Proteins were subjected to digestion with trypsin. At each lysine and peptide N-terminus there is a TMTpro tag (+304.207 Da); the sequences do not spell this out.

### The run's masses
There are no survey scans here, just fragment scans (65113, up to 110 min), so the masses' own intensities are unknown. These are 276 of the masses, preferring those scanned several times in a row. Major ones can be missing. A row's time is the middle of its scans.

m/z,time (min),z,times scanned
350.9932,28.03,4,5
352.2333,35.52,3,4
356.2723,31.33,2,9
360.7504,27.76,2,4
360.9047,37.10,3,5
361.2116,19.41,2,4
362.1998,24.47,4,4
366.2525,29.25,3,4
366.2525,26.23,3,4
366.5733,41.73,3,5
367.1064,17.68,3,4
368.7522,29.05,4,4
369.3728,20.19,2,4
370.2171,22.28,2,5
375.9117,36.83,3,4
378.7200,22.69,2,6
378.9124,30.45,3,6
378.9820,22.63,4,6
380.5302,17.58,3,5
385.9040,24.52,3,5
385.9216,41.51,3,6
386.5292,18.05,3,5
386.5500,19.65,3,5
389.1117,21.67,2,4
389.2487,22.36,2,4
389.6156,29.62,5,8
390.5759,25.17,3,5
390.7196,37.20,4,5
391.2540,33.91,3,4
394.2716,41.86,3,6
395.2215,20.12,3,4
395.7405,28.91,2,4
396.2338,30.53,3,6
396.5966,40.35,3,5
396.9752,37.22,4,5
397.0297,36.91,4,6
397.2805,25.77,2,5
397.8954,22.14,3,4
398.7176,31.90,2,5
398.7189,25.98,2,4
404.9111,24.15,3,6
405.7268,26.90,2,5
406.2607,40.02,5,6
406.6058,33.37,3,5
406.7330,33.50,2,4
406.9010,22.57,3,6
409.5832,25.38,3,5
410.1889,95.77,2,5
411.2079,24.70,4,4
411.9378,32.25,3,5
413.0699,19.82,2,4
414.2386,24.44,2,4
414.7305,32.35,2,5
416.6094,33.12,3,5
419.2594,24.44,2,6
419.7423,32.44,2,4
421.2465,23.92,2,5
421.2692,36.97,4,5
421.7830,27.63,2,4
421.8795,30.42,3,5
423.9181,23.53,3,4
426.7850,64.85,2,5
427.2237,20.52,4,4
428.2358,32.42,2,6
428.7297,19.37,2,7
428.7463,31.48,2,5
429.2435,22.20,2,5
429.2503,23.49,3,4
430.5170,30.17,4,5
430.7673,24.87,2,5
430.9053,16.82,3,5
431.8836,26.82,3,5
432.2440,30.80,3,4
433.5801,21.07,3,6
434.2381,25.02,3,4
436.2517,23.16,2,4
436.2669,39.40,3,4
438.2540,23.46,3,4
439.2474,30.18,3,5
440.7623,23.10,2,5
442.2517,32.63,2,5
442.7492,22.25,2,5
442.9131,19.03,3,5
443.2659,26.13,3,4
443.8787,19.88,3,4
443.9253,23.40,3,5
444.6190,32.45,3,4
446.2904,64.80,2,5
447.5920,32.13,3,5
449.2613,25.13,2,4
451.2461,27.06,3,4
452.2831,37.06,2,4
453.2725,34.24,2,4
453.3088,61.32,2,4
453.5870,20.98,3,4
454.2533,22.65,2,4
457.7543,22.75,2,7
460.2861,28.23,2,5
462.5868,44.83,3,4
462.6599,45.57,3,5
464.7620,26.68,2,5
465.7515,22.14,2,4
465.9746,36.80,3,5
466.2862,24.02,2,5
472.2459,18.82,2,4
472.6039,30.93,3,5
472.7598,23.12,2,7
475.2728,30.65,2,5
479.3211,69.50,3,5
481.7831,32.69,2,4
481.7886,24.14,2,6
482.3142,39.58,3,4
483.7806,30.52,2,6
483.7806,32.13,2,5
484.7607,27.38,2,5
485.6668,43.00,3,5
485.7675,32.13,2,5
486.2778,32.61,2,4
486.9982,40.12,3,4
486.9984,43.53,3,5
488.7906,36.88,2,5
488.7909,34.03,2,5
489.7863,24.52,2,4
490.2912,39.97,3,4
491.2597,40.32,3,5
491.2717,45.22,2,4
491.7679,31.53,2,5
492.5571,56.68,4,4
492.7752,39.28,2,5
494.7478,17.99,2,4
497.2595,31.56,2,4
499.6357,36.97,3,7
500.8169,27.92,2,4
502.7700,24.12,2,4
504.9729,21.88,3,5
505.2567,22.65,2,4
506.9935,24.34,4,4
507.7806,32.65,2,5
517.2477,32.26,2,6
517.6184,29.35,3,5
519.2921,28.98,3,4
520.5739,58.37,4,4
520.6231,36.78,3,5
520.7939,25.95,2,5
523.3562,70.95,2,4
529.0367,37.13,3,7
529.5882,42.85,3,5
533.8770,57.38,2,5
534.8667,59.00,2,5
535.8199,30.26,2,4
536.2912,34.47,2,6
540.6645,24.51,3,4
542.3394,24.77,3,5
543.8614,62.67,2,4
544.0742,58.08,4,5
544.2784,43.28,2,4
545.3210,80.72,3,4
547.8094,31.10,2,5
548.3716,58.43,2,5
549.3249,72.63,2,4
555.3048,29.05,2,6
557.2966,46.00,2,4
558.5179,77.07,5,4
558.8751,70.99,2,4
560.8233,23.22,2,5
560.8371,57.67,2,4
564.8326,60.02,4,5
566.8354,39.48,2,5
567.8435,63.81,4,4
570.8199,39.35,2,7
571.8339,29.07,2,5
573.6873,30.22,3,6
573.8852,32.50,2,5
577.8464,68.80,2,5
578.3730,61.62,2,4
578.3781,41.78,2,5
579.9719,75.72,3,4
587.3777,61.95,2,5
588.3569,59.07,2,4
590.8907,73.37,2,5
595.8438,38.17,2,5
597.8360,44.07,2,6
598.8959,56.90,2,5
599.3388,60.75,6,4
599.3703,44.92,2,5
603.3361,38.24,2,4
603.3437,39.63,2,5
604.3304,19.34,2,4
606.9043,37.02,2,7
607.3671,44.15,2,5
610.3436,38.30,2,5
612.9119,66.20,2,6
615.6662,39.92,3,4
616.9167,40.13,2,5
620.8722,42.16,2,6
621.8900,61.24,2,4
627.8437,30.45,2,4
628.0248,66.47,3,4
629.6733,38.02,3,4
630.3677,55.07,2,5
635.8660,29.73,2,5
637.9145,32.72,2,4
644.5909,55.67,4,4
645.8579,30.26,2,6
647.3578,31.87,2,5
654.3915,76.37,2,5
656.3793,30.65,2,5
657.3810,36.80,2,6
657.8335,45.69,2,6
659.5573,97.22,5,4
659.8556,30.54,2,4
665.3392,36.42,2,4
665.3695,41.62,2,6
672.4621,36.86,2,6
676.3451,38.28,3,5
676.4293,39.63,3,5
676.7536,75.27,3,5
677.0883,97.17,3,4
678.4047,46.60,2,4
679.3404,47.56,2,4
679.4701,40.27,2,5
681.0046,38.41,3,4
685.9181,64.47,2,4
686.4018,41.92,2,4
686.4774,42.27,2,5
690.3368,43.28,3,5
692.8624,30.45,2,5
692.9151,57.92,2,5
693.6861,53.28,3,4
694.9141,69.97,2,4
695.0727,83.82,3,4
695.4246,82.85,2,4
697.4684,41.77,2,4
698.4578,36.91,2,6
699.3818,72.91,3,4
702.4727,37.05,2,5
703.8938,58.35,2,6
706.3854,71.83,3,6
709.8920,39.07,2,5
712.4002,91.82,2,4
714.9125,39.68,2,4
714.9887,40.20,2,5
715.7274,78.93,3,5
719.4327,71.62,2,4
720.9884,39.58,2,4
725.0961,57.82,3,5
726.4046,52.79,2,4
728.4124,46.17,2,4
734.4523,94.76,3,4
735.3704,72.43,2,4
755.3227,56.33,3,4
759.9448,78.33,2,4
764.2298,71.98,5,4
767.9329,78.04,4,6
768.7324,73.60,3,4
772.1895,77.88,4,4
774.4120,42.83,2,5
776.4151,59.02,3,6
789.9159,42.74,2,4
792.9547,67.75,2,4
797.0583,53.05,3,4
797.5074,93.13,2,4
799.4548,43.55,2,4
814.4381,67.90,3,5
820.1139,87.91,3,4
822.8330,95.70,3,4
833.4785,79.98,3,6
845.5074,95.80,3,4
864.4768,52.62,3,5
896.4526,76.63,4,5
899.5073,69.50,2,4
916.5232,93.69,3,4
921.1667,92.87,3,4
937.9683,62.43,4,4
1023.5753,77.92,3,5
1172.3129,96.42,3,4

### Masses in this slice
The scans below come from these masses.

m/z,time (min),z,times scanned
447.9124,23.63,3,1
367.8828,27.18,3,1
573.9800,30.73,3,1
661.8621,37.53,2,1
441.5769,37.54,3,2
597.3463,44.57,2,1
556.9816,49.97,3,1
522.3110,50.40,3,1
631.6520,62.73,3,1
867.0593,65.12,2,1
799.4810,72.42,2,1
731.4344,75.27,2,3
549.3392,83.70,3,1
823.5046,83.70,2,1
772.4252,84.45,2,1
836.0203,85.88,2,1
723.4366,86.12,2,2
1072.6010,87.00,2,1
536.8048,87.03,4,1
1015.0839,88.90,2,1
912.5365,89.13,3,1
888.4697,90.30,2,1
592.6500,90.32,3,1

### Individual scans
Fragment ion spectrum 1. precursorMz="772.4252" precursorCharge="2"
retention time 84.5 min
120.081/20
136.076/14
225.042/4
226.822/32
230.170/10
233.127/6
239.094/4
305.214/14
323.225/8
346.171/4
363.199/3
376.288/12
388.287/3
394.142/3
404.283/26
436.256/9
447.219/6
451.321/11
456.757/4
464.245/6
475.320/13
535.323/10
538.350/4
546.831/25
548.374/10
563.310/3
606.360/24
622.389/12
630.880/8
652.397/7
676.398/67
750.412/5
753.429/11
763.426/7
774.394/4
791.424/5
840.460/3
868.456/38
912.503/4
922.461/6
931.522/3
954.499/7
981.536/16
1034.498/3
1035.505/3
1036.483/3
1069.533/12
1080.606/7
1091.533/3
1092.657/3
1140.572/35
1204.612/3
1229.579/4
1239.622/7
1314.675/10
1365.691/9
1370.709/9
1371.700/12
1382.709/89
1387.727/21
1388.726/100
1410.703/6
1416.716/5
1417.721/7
Annotated peaks: 363.199 is y3 +STR; 464.245 is y4 +T; 563.310 is y5 +V; 676.398 is y6 +L; 791.424 is y7 +D; 922.461 is y8 +M; 1069.533 is y9 +F; 1140.572 is y10 +A; 404.283 is b1 +V; 475.320 is b2 +A; 622.389 is b3 +F; 753.429 is b4 +M; 868.456 is b5 +D; 981.536 is b6 +L; 1080.606 is b7 +V; 346.171 is y3-NH3; 447.219 is y4-NH3; 774.394 is y7-NH3; 376.288 is a1; 840.460 is a5; 763.426 is precursor-H2O²⁺; 394.142 is internal FMD; 120.081 is Imm-F; 305.214 is whole tag
Best hit: VAFMDLVTSTR [secure]

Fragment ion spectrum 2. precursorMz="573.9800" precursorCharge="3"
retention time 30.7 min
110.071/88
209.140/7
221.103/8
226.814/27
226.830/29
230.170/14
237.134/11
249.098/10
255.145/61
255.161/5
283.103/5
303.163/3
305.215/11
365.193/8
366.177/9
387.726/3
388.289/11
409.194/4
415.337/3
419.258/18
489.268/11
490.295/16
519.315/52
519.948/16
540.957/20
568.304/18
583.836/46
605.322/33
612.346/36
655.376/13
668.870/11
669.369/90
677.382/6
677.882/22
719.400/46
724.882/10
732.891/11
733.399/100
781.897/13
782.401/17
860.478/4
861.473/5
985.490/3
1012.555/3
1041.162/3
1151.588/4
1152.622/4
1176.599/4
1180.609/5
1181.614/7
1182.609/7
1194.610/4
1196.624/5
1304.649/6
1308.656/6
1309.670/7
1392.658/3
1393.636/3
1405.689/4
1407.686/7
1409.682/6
Annotated peaks: 255.145 is y2 +HV; 419.258 is b1 +N; 490.295 is b2 +A; 605.322 is b3 +D; 519.315 is b4²⁺ +K; 583.836 is b5²⁺ +E; 612.346 is b6²⁺ +G; 669.369 is b7²⁺ +N; 733.399 is b8²⁺ +Q; 237.134 is y2-H2O; 365.193 is y3-H2O; 366.177 is y3-NH3; 724.882 is b8-NH3²⁺; 568.304 is precursor-NH3³⁺; 677.382 is internal DKE; 110.071 is Imm-H; 305.215 is whole tag
Best hit: NADKEGNQHV [secure]

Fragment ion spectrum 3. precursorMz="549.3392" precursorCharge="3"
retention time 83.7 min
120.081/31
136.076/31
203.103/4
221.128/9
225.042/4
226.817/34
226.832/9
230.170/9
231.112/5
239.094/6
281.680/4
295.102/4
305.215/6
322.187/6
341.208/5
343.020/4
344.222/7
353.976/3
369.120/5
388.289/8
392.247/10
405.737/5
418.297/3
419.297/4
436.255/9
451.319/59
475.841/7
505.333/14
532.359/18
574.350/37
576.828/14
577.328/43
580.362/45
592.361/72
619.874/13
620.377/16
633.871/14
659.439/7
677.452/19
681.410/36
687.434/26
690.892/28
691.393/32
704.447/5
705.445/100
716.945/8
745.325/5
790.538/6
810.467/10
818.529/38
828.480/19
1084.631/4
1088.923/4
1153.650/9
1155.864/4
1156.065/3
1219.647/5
Annotated peaks: 451.319 is y1 +K; 580.362 is y2 +E; 681.410 is y3 +T; 341.208 is y3²⁺; 828.480 is y4 +F; 392.247 is b1 +S; 505.333 is b2 +I; 592.361 is b3 +S; 705.445 is b4 +L; 818.529 is b5 +I; 281.680 is y2-H2O²⁺; 810.467 is y4-H2O; 405.737 is y4-H2O²⁺; 574.350 is b3-H2O; 687.434 is b4-H2O; 677.452 is a4; 790.538 is a5; 120.081 is Imm-F; 305.215 is whole tag
Best hit: SISLIFTEK [secure]

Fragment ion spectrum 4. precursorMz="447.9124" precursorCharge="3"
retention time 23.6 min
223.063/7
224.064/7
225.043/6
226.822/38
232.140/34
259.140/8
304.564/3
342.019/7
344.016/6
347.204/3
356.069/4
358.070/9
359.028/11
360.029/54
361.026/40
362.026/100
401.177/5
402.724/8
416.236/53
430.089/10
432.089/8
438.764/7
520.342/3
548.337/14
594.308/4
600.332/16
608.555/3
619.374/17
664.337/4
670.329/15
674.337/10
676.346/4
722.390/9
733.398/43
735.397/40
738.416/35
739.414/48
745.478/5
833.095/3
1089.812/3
Annotated peaks: -
Best hit: not identified

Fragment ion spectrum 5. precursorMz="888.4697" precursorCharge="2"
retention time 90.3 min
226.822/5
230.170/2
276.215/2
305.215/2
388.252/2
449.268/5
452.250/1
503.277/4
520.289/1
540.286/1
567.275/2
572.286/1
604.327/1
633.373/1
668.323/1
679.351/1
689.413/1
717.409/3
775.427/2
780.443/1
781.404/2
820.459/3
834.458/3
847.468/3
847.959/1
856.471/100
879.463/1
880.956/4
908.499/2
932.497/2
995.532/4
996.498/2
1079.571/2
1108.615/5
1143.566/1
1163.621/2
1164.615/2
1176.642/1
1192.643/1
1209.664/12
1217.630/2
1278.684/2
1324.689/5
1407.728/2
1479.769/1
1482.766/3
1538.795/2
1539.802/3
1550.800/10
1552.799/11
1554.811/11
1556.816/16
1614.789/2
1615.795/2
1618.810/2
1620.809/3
Annotated peaks: 520.289 is y4; 633.373 is y5 +L; 780.443 is y6 +F; 908.499 is y7 +Q; 995.532 is y8 +S; 1108.615 is y9 +I; 1209.664 is y10 +T; 1324.689 is y11 +D; 452.250 is b1 +M(ox); 567.275 is b2 +D; 668.323 is b3 +T; 781.404 is b4 +I; 996.498 is b6 +SQ; 1143.566 is b7 +F; 1192.643 is y10-NH3; 503.277 is b2-CH4SO; 604.327 is b3-CH4SO; 717.409 is b4-CH4SO; 932.497 is b6-CH4SO; 1079.571 is b7-CH4SO; 856.471 is precursor-CH4SO²⁺; 879.463 is precursor-H2O²⁺; 305.215 is whole tag
Best hit: M(ox)DTISQFLTMIR [secure]

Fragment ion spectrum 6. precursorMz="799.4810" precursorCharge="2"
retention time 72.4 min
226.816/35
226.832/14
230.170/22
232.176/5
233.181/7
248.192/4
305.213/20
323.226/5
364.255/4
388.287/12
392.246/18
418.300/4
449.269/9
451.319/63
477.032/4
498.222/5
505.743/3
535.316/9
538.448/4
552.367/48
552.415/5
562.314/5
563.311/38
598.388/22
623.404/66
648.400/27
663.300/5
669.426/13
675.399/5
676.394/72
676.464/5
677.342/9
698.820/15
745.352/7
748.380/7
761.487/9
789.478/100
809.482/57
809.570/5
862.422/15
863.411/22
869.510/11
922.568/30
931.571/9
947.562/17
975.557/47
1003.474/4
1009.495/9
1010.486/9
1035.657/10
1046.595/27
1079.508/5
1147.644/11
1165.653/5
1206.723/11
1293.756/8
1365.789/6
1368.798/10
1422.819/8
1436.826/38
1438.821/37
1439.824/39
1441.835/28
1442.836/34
Annotated peaks: 451.319 is y1 +K; 552.367 is y2 +T; 623.404 is y3 +A; 809.482 is y4 +W; 922.568 is y5 +L; 1035.657 is y6 +L; 1206.723 is y8 +GN; 392.246 is b1 +S; 449.269 is b2 +G; 563.311 is b3 +N; 676.394 is b4 +L; 789.478 is b5 +L; 975.557 is b6 +W; 1046.595 is b7 +A; 1147.644 is b8 +T; 364.255 is a1; 535.316 is a3; 648.400 is a4; 761.487 is a5; 947.562 is a6; 305.213 is whole tag
Best hit: SGNLLWATK [secure]

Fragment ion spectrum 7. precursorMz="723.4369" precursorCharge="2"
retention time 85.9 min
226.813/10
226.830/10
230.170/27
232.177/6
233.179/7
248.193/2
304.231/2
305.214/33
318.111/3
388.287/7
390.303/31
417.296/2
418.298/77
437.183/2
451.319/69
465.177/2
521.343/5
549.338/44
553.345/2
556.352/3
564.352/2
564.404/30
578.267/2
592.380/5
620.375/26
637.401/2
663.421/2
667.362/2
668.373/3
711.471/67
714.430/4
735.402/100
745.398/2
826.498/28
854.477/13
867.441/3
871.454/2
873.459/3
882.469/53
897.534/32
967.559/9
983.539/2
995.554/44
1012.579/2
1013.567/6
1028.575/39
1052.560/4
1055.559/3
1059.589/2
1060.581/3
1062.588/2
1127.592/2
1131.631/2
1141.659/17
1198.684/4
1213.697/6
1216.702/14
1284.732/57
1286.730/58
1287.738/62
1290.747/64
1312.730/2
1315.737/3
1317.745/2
Annotated peaks: 451.319 is y1 +K; 564.404 is y2 +L; 711.471 is y3 +F; 826.498 is y4 +D; 897.534 is y5 +A; 1028.575 is y6 +M; 418.298 is b1 +L; 549.338 is b2 +M; 620.375 is b3 +A; 735.402 is b4 +D; 882.469 is b5 +F; 995.554 is b6 +L; 390.303 is a1; 521.343 is a2; 592.380 is a3; 854.477 is a5; 967.559 is a6; 714.430 is precursor-H2O²⁺; 318.111 is internal MAD; 465.177 is internal MADF; 305.214 is whole tag
Best hit: LMADFLK [secure]

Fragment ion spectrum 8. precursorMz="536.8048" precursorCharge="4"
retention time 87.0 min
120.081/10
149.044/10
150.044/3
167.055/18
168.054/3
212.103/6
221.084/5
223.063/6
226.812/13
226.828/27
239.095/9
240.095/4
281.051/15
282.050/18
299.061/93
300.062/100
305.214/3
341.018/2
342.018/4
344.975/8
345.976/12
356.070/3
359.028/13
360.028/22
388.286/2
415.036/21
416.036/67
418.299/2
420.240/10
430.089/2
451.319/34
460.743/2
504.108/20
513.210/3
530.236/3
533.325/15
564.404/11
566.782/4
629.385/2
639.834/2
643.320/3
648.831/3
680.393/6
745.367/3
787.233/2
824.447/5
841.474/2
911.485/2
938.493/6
Annotated peaks: 451.319 is y1 +K; 564.404 is y2 +L; 420.240 is b1 +D; 533.325 is b2 +L; 680.393 is b3 +F; 824.447 is b5 +SG; 938.493 is b6 +N; 120.081 is Imm-F; 305.214 is whole tag
Best hit: DLFSGNPNFGNLLK [secure]

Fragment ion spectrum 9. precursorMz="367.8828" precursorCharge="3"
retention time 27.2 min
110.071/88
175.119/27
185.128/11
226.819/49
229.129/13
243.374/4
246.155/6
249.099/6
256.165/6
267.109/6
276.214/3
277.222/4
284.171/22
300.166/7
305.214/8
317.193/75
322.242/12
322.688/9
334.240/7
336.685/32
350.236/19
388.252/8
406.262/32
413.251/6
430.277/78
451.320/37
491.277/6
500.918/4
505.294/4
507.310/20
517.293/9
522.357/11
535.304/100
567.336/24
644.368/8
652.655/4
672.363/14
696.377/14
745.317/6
Annotated peaks: 175.119 is y1 +R; 246.155 is y2 +A; 317.193 is y3 +A; 430.277 is y4 +L; 567.336 is y5 +H; 284.171 is y5²⁺; 696.377 is y6 +E; 406.262 is b1 +T; 535.304 is b2 +E; 672.363 is b3 +H; 336.685 is b3²⁺; 229.129 is y2-NH3; 300.166 is y3-NH3; 413.251 is y4-NH3; 517.293 is b2-H2O; 507.310 is a2; 644.368 is a3; 185.128 is internal LA; 249.099 is internal EH-H2O; 256.165 is internal LAA; 267.109 is internal EH; 110.071 is Imm-H; 305.214 is whole tag
Best hit: TEHLAAR [secure]

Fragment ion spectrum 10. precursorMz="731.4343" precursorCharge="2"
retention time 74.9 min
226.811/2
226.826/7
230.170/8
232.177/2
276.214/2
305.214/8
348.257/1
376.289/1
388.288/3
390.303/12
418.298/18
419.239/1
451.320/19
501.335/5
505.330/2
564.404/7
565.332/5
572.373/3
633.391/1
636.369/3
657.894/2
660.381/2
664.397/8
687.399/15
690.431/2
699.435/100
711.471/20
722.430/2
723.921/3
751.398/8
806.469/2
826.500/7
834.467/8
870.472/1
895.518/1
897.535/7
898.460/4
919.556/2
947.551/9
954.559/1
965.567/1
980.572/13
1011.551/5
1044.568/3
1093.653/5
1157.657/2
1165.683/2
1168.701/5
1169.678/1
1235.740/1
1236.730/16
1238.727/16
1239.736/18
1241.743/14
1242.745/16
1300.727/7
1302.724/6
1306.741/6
Against scan 7, the neutral mass is about 15.99 Da heavier. Recurring here: scan 7's b1, y1, y2, y3, y4 and y5. Shifted by that mass: scan 7's b2 to 565.332, b3 to 636.369, b4 to 751.398, b5 to 898.460, b6 to 1011.551.
Annotated peaks: 451.320 is y1 +K; 564.404 is y2 +L; 711.471 is y3 +F; 826.500 is y4 +D; 897.535 is y5 +A; 1044.568 is y6 +M(ox); 418.298 is b1 +L; 565.332 is b2 +M(ox); 636.369 is b3 +A; 751.398 is b4 +D; 898.460 is b5 +F; 1011.551 is b6 +L; 980.572 is y6-CH4SO; 501.335 is b2-CH4SO; 572.373 is b3-CH4SO; 687.399 is b4-CH4SO; 834.467 is b5-CH4SO; 947.551 is b6-CH4SO; 390.303 is a1; 870.472 is a5; 699.435 is precursor-CH4SO²⁺; 722.430 is precursor-H2O²⁺; 305.214 is whole tag
Best hit: LM(ox)ADFLK [secure]

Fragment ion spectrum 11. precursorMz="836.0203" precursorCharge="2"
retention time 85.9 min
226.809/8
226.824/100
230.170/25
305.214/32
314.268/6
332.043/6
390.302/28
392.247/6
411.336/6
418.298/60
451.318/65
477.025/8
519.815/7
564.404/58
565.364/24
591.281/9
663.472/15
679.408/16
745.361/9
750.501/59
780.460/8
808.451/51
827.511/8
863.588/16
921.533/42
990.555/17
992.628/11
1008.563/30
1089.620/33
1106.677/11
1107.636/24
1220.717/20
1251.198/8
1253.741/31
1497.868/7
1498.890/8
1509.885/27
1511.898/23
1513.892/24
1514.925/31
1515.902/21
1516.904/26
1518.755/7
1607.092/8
Annotated peaks: 451.318 is y1 +K; 564.404 is y2 +I; 663.472 is y3 +V; 750.501 is y4 +S; 863.588 is y5 +I; 992.628 is y6 +E; 1106.677 is y7 +N; 1253.741 is y8 +F; 418.298 is b1 +I; 565.364 is b2 +F; 679.408 is b3 +N; 808.451 is b4 +E; 921.533 is b5 +I; 1008.563 is b6 +S; 1107.636 is b7 +V; 1220.717 is b8 +I; 990.555 is b6-H2O; 1089.620 is b7-H2O; 390.302 is a1; 780.460 is a4; 827.511 is precursor-NH3²⁺; 305.214 is whole tag
Best hit: IFNEISVIK [secure]

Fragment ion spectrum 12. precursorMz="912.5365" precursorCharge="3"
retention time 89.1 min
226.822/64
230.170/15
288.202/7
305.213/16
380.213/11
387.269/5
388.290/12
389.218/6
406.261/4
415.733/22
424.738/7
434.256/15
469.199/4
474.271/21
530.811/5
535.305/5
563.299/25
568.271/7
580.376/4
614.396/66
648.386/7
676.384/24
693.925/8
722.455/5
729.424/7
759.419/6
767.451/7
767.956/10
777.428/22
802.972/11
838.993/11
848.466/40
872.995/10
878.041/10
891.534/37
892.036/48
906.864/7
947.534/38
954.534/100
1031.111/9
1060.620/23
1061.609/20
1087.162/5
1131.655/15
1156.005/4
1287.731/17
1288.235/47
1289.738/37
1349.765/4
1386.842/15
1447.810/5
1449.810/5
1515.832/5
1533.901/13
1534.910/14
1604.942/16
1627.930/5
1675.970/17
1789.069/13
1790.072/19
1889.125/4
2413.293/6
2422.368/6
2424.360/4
Annotated peaks: 288.202 is y2 +LR; 387.269 is y3 +V; 614.396 is y5 +QV; 729.424 is y6 +D; 954.534 is y8 +PQ; 1386.842 is y9 +K; 693.925 is y9²⁺; 1533.901 is y10 +F; 767.451 is y10²⁺; 1604.942 is y11 +A; 802.972 is y11²⁺; 1675.970 is y12 +A; 1789.069 is y13 +L; 1087.162 is y17²⁺; 434.256 is b1 +E; 563.299 is b2 +E; 676.384 is b3 +I; 777.428 is b4 +T; 848.466 is b5 +A; 947.534 is b6 +V; 1060.620 is b7 +L; 1131.655 is b8 +A; 1349.765 is b10 +AF; 891.534 is b11²⁺ +K; 1061.609 is b14²⁺ +PQD; 759.419 is b4-H2O; 406.261 is a1; 535.305 is a2; 648.386 is a3; 906.864 is precursor-NH3³⁺; 568.271 is internal PQDQV; 580.376 is internal FK; 722.455 is internal AAFK; 305.213 is whole tag; 767.956 is y10²⁺ M+1; 892.036 is b11²⁺ M+1; 1534.910 is y10 M+1; 1790.072 is y13 M+1
Best hit: EEITAVLAAFKPQDQVVLR [secure]

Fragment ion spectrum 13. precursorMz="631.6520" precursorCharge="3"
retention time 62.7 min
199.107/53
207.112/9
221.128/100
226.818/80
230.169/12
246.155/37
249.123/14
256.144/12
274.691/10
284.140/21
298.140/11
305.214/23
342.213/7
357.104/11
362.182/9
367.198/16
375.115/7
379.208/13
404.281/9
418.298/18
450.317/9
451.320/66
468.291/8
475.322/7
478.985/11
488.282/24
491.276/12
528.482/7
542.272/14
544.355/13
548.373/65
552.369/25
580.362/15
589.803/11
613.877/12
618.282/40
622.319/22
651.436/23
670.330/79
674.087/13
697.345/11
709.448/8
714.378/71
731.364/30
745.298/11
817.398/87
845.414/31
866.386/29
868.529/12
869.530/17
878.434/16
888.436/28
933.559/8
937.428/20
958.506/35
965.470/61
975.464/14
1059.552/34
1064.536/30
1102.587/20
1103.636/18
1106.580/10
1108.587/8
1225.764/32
Annotated peaks: 451.320 is y1 +K; 548.373 is y2 +P; 274.691 is y2²⁺; 491.276 is b2 +DA; 622.319 is b3 +M; 866.386 is b5 +ED; 937.428 is b6 +A; 305.214 is whole tag
Best hit: DAMEDAMGGYPK [uncertain]

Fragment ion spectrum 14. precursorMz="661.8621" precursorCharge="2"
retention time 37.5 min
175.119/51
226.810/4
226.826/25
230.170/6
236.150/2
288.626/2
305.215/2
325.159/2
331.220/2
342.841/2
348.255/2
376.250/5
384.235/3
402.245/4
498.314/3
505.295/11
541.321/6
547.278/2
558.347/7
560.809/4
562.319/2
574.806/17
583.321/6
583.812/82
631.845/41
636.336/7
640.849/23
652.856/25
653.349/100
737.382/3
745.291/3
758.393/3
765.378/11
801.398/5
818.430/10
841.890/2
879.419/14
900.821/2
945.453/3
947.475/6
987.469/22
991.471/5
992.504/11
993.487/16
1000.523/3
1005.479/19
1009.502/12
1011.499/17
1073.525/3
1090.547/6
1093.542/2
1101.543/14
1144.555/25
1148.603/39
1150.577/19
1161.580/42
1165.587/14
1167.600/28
Annotated peaks: 175.119 is y1 +R; 331.220 is y2 +R; 558.347 is y4 +NL; 818.430 is y6 +ME; 947.475 is y7 +E; 376.250 is b1 +A; 505.295 is b2 +E; 636.336 is b3 +M; 765.378 is b4 +E; 879.419 is b5 +N; 992.504 is b6 +L; 1148.603 is b7 +R; 574.806 is b7²⁺; 541.321 is y4-NH3; 801.398 is y6-NH3; 348.255 is a1; 737.382 is a4; 652.856 is precursor-H2O²⁺; 653.349 is precursor-NH3²⁺; 384.235 is internal NLR; 305.215 is whole tag
Best hit: AEMENLRR [secure]

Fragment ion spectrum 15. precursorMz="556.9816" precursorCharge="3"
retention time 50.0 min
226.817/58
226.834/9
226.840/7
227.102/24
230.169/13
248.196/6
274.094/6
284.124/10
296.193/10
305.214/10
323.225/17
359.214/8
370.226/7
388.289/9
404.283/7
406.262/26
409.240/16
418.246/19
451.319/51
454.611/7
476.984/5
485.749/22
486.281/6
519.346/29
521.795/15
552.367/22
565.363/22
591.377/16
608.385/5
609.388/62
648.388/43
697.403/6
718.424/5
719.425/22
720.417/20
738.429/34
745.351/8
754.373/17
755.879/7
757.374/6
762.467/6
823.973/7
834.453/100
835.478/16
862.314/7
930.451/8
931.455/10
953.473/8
Annotated peaks: 451.319 is y1 +K; 552.367 is y2 +T; 609.388 is y3 +G; 738.429 is y4 +E; 835.478 is y5 +P; 418.246 is y5²⁺; 406.262 is b1 +T; 519.346 is b2 +L; 648.388 is b3 +E; 719.425 is b4 +A; 834.453 is b5 +D; 591.377 is y3-H2O; 296.193 is y3-H2O²⁺; 720.417 is y4-H2O; 409.240 is y5-H2O²⁺; 227.102 is internal PE; 284.124 is internal ADP; 305.214 is whole tag
Best hit: TLEADPEGTK [secure]

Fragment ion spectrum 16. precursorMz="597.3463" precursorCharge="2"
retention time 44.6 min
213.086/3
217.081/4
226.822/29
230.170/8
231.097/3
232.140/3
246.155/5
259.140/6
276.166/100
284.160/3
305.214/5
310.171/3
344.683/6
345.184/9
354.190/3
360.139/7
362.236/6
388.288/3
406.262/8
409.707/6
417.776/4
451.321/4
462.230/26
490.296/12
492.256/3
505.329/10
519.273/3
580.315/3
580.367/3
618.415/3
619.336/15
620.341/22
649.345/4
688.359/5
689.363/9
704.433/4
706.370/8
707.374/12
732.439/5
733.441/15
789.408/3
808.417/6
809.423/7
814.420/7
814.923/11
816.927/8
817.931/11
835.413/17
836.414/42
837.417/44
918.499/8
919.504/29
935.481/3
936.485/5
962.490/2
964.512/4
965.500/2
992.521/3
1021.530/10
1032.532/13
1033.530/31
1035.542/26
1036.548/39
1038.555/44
Annotated peaks: -
Best hit: no reliable match

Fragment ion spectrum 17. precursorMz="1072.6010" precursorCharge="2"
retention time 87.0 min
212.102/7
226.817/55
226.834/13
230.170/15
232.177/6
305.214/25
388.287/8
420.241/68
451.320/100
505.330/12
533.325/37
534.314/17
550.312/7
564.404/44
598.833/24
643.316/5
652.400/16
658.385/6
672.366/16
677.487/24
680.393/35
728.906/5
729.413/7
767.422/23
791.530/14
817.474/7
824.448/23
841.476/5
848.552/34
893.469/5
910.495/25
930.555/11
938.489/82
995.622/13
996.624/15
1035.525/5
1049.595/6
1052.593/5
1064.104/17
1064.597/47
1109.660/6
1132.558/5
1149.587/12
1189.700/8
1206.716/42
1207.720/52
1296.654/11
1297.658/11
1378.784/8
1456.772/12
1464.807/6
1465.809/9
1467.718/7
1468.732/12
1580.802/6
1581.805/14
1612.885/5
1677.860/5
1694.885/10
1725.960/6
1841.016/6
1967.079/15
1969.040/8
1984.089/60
The same neutral mass as scan 8, in a different charge state and at about the same time. Recurring here: that scan's b1, b2, b3, b5, b6, y1 and y2.
Annotated peaks: 451.320 is y1 +K; 564.404 is y2 +L; 677.487 is y3 +L; 791.530 is y4 +N; 848.552 is y5 +G; 995.622 is y6 +F; 1109.660 is y7 +N; 1206.716 is y8 +P; 1464.807 is y11 +SGN; 420.241 is b1 +D; 533.325 is b2 +L; 680.393 is b3 +F; 767.422 is b4 +S; 824.448 is b5 +G; 938.489 is b6 +N; 1149.587 is b8 +PN; 1296.654 is b9 +F; 1467.718 is b11 +GN; 1580.802 is b12 +L; 1189.700 is y8-NH3; 1132.558 is b8-NH3; 505.330 is a2; 652.400 is a3; 910.495 is a6; 212.102 is internal NP; 643.316 is internal PNFGNL; 305.214 is whole tag; 996.624 is y6 M+1; 1207.720 is y8 M+1; 1297.658 is b9 M+1; 1465.809 is y11 M+1; 1468.732 is b11 M+1
Best hit: DLFSGNPNFGNLLK [secure]

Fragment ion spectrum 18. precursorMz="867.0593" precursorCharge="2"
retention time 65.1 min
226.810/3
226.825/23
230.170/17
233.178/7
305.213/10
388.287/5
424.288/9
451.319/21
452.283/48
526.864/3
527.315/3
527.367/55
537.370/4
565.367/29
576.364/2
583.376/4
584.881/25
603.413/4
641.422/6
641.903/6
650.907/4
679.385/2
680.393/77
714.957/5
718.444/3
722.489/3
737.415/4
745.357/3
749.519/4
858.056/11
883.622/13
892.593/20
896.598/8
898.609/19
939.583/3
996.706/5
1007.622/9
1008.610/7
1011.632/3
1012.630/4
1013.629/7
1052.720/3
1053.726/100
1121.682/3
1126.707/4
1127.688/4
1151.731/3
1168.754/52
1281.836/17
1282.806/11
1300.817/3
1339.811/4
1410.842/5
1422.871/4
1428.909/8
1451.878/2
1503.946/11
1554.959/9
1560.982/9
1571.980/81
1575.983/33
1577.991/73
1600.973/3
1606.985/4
Annotated peaks: 451.319 is y1 +K; 883.622 is y2 +K; 996.706 is y3 +L; 1053.726 is y4 +G; 527.367 is y4²⁺; 1168.754 is y5 +N(deam); 584.881 is y5²⁺; 1281.836 is y6 +I; 641.422 is y6²⁺; 452.283 is b1 +F; 565.367 is b2 +I; 680.393 is b3 +N(deam); 737.415 is b4 +G; 1282.806 is b6 +LK; 641.903 is b6²⁺; 1151.731 is y5-NH3; 576.364 is y5-NH3²⁺; 424.288 is a1; 537.370 is a2; 858.056 is precursor-H2O²⁺; 603.413 is internal GLK; 718.444 is internal N(deam)GLK; 305.213 is whole tag
Best hit: FIN(deam)GLKK [secure]

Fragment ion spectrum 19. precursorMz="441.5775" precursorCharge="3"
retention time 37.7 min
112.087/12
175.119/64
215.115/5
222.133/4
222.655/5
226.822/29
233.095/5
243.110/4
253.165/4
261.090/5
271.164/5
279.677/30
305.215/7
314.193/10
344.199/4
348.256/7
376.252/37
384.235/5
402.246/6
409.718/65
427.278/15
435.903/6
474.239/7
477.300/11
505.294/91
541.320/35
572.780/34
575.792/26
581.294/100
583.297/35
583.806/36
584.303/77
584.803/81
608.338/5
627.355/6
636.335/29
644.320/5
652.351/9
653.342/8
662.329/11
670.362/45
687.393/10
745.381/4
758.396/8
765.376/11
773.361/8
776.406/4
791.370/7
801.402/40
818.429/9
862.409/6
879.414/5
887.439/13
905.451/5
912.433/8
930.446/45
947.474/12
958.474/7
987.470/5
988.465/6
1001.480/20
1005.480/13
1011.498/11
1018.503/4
Same neutral mass as scan 14, in a different charge state and at about the same time. The peaks in common include scan 14's b1, b2, b3, b4, b5, y1, y6 and y7.
Annotated peaks: 175.119 is y1 +R; 222.655 is y3²⁺ +LR; 279.677 is y4²⁺ +N; 687.393 is y5 +E; 344.199 is y5²⁺; 818.429 is y6 +M; 409.718 is y6²⁺; 947.474 is y7 +E; 474.239 is y7²⁺; 376.252 is b1 +A; 505.294 is b2 +E; 636.335 is b3 +M; 765.376 is b4 +E; 879.414 is b5 +N; 314.193 is y2-NH3; 427.278 is y3-NH3; 541.320 is y4-NH3; 271.164 is y4-NH3²⁺; 670.362 is y5-NH3; 801.402 is y6-NH3; 930.446 is y7-NH3; 348.256 is a1; 477.300 is a2; 608.338 is a3; 435.903 is precursor-NH3³⁺; 233.095 is internal EM-CO; 261.090 is internal EM; 384.235 is internal NLR; 112.087 is Imm-R-NH3; 305.215 is whole tag
Best hit: AEMENLRR [secure]

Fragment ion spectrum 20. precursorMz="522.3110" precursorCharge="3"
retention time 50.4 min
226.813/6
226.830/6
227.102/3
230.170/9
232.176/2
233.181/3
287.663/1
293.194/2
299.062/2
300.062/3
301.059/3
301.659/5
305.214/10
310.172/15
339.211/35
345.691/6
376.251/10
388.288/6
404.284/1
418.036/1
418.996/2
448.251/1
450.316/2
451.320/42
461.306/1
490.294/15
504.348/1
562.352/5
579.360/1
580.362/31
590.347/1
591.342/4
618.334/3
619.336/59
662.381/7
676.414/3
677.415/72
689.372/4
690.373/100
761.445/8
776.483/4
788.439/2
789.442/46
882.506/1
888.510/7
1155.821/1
Annotated peaks: 451.320 is y1 +K; 580.362 is y2 +E; 677.415 is y3 +P; 339.211 is y3²⁺; 776.483 is y4 +V; 376.251 is b1 +A; 490.294 is b2 +N; 619.336 is b3 +E; 690.373 is b4 +A; 789.442 is b5 +V; 888.510 is b6 +V; 562.352 is y2-H2O; 591.342 is a3; 662.381 is a4; 761.445 is a5; 227.102 is internal PE; 305.214 is whole tag
Best hit: ANEAVVPEK [secure]

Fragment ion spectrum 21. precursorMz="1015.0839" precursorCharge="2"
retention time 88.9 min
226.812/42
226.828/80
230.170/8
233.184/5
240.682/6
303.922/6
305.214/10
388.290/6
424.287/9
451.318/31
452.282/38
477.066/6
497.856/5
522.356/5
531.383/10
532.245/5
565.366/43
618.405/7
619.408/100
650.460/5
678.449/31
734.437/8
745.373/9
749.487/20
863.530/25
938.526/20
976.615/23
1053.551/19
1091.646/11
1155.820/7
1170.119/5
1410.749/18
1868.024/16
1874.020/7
Annotated peaks: 451.318 is y1 +K; 522.356 is y2 +A; 619.408 is y3 +P; 734.437 is y4 +D; 938.526 is y6 +GF; 1053.551 is y7 +N(deam); 452.282 is b1 +F; 565.366 is b2 +L; 678.449 is b3 +L; 749.487 is b4 +A; 863.530 is b5 +N; 976.615 is b6 +L; 1091.646 is b7 +N(deam); 1410.749 is b10 +GFD; 424.287 is a1; 650.460 is a3; 305.214 is whole tag
Best hit: FLLANLN(deam)GFDPAK [secure]

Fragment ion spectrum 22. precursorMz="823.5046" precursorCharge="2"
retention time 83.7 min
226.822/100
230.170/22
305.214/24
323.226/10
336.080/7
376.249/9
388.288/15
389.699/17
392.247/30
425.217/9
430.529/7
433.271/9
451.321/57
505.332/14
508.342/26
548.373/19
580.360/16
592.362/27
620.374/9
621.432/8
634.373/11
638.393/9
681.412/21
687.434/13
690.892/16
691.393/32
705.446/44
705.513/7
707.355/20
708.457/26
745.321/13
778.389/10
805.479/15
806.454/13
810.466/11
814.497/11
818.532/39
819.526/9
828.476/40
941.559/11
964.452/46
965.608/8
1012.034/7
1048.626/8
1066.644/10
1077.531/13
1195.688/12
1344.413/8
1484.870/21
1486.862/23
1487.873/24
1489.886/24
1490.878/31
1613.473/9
The same neutral mass as scan 3, at another charge and at about the same time. Shared peaks include scan 3's b2, b3, b4, b5, y1, y2, y3 and y4.
Annotated peaks: 451.321 is y1 +K; 580.360 is y2 +E; 681.412 is y3 +T; 828.476 is y4 +F; 941.559 is y5 +I; 392.247 is b1 +S; 505.332 is b2 +I; 592.362 is b3 +S; 705.446 is b4 +L; 818.532 is b5 +I; 965.608 is b6 +F; 1066.644 is b7 +T; 1195.688 is b8 +E; 810.466 is y4-H2O; 687.434 is b4-H2O; 1048.626 is b7-H2O; 814.497 is precursor-H2O²⁺; 305.214 is whole tag
Best hit: SISLIFTEK [secure]

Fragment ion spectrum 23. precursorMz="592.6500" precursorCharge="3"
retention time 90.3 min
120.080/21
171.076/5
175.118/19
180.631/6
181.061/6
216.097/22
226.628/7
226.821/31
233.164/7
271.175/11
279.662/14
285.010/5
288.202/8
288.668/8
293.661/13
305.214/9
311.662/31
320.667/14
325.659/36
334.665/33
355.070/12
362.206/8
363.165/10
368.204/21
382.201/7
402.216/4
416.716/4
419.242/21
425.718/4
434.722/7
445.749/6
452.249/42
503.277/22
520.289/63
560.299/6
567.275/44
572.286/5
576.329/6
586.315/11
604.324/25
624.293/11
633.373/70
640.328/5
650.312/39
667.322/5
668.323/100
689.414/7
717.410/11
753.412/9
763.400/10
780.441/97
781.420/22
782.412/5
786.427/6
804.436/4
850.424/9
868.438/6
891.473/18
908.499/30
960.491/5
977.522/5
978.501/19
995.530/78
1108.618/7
Same neutral mass as scan 5, in a different charge state and at about the same time. The peaks in common include that scan's b2, b3, y4, y5, y6, y7, y8 and y9.
Annotated peaks: 175.118 is y1 +R; 288.202 is y2 +I; 419.242 is y3 +M; 520.289 is y4 +T; 633.373 is y5 +L; 780.441 is y6 +F; 908.499 is y7 +Q; 995.530 is y8 +S; 1108.618 is y9 +I; 452.249 is b1 +M(ox); 567.275 is b2 +D; 668.323 is b3 +T; 868.438 is b5 +IS; 271.175 is y2-NH3; 402.216 is y3-NH3; 891.473 is y7-NH3; 445.749 is y7-H2O²⁺; 977.522 is y8-H2O; 503.277 is b2-CH4SO; 604.324 is b3-CH4SO; 650.312 is b3-H2O; 717.410 is b4-CH4SO; 763.400 is b4-H2O; 804.436 is b5-CH4SO; 850.424 is b5-H2O; 640.328 is a3; 216.097 is internal SQ; 362.206 is internal FLT; 363.165 is internal SQF; 120.080 is Imm-F; 305.214 is whole tag
Best hit: M(ox)DTISQFLTMIR [secure]

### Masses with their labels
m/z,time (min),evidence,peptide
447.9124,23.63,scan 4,unassigned
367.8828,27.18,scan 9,TEHLAAR
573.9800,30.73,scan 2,NADKEGNQHV
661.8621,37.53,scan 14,AEMENLRR
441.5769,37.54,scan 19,AEMENLRR
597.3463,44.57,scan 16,unassigned
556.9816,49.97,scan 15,TLEADPEGTK
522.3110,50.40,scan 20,ANEAVVPEK
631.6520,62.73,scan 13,DAMEDAMGGYPK (uncertain)
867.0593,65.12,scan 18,FIN(deam)GLKK
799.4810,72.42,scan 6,SGNLLWATK
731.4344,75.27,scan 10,LM(ox)ADFLK
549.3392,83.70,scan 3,SISLIFTEK
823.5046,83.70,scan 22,SISLIFTEK
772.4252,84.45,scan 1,VAFMDLVTSTR
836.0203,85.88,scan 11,IFNEISVIK
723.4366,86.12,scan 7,LMADFLK
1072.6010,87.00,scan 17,DLFSGNPNFGNLLK
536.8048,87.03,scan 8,DLFSGNPNFGNLLK
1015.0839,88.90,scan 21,FLLANLN(deam)GFDPAK
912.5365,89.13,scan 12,EEITAVLAAFKPQDQVVLR
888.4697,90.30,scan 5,M(ox)DTISQFLTMIR
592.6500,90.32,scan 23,M(ox)DTISQFLTMIR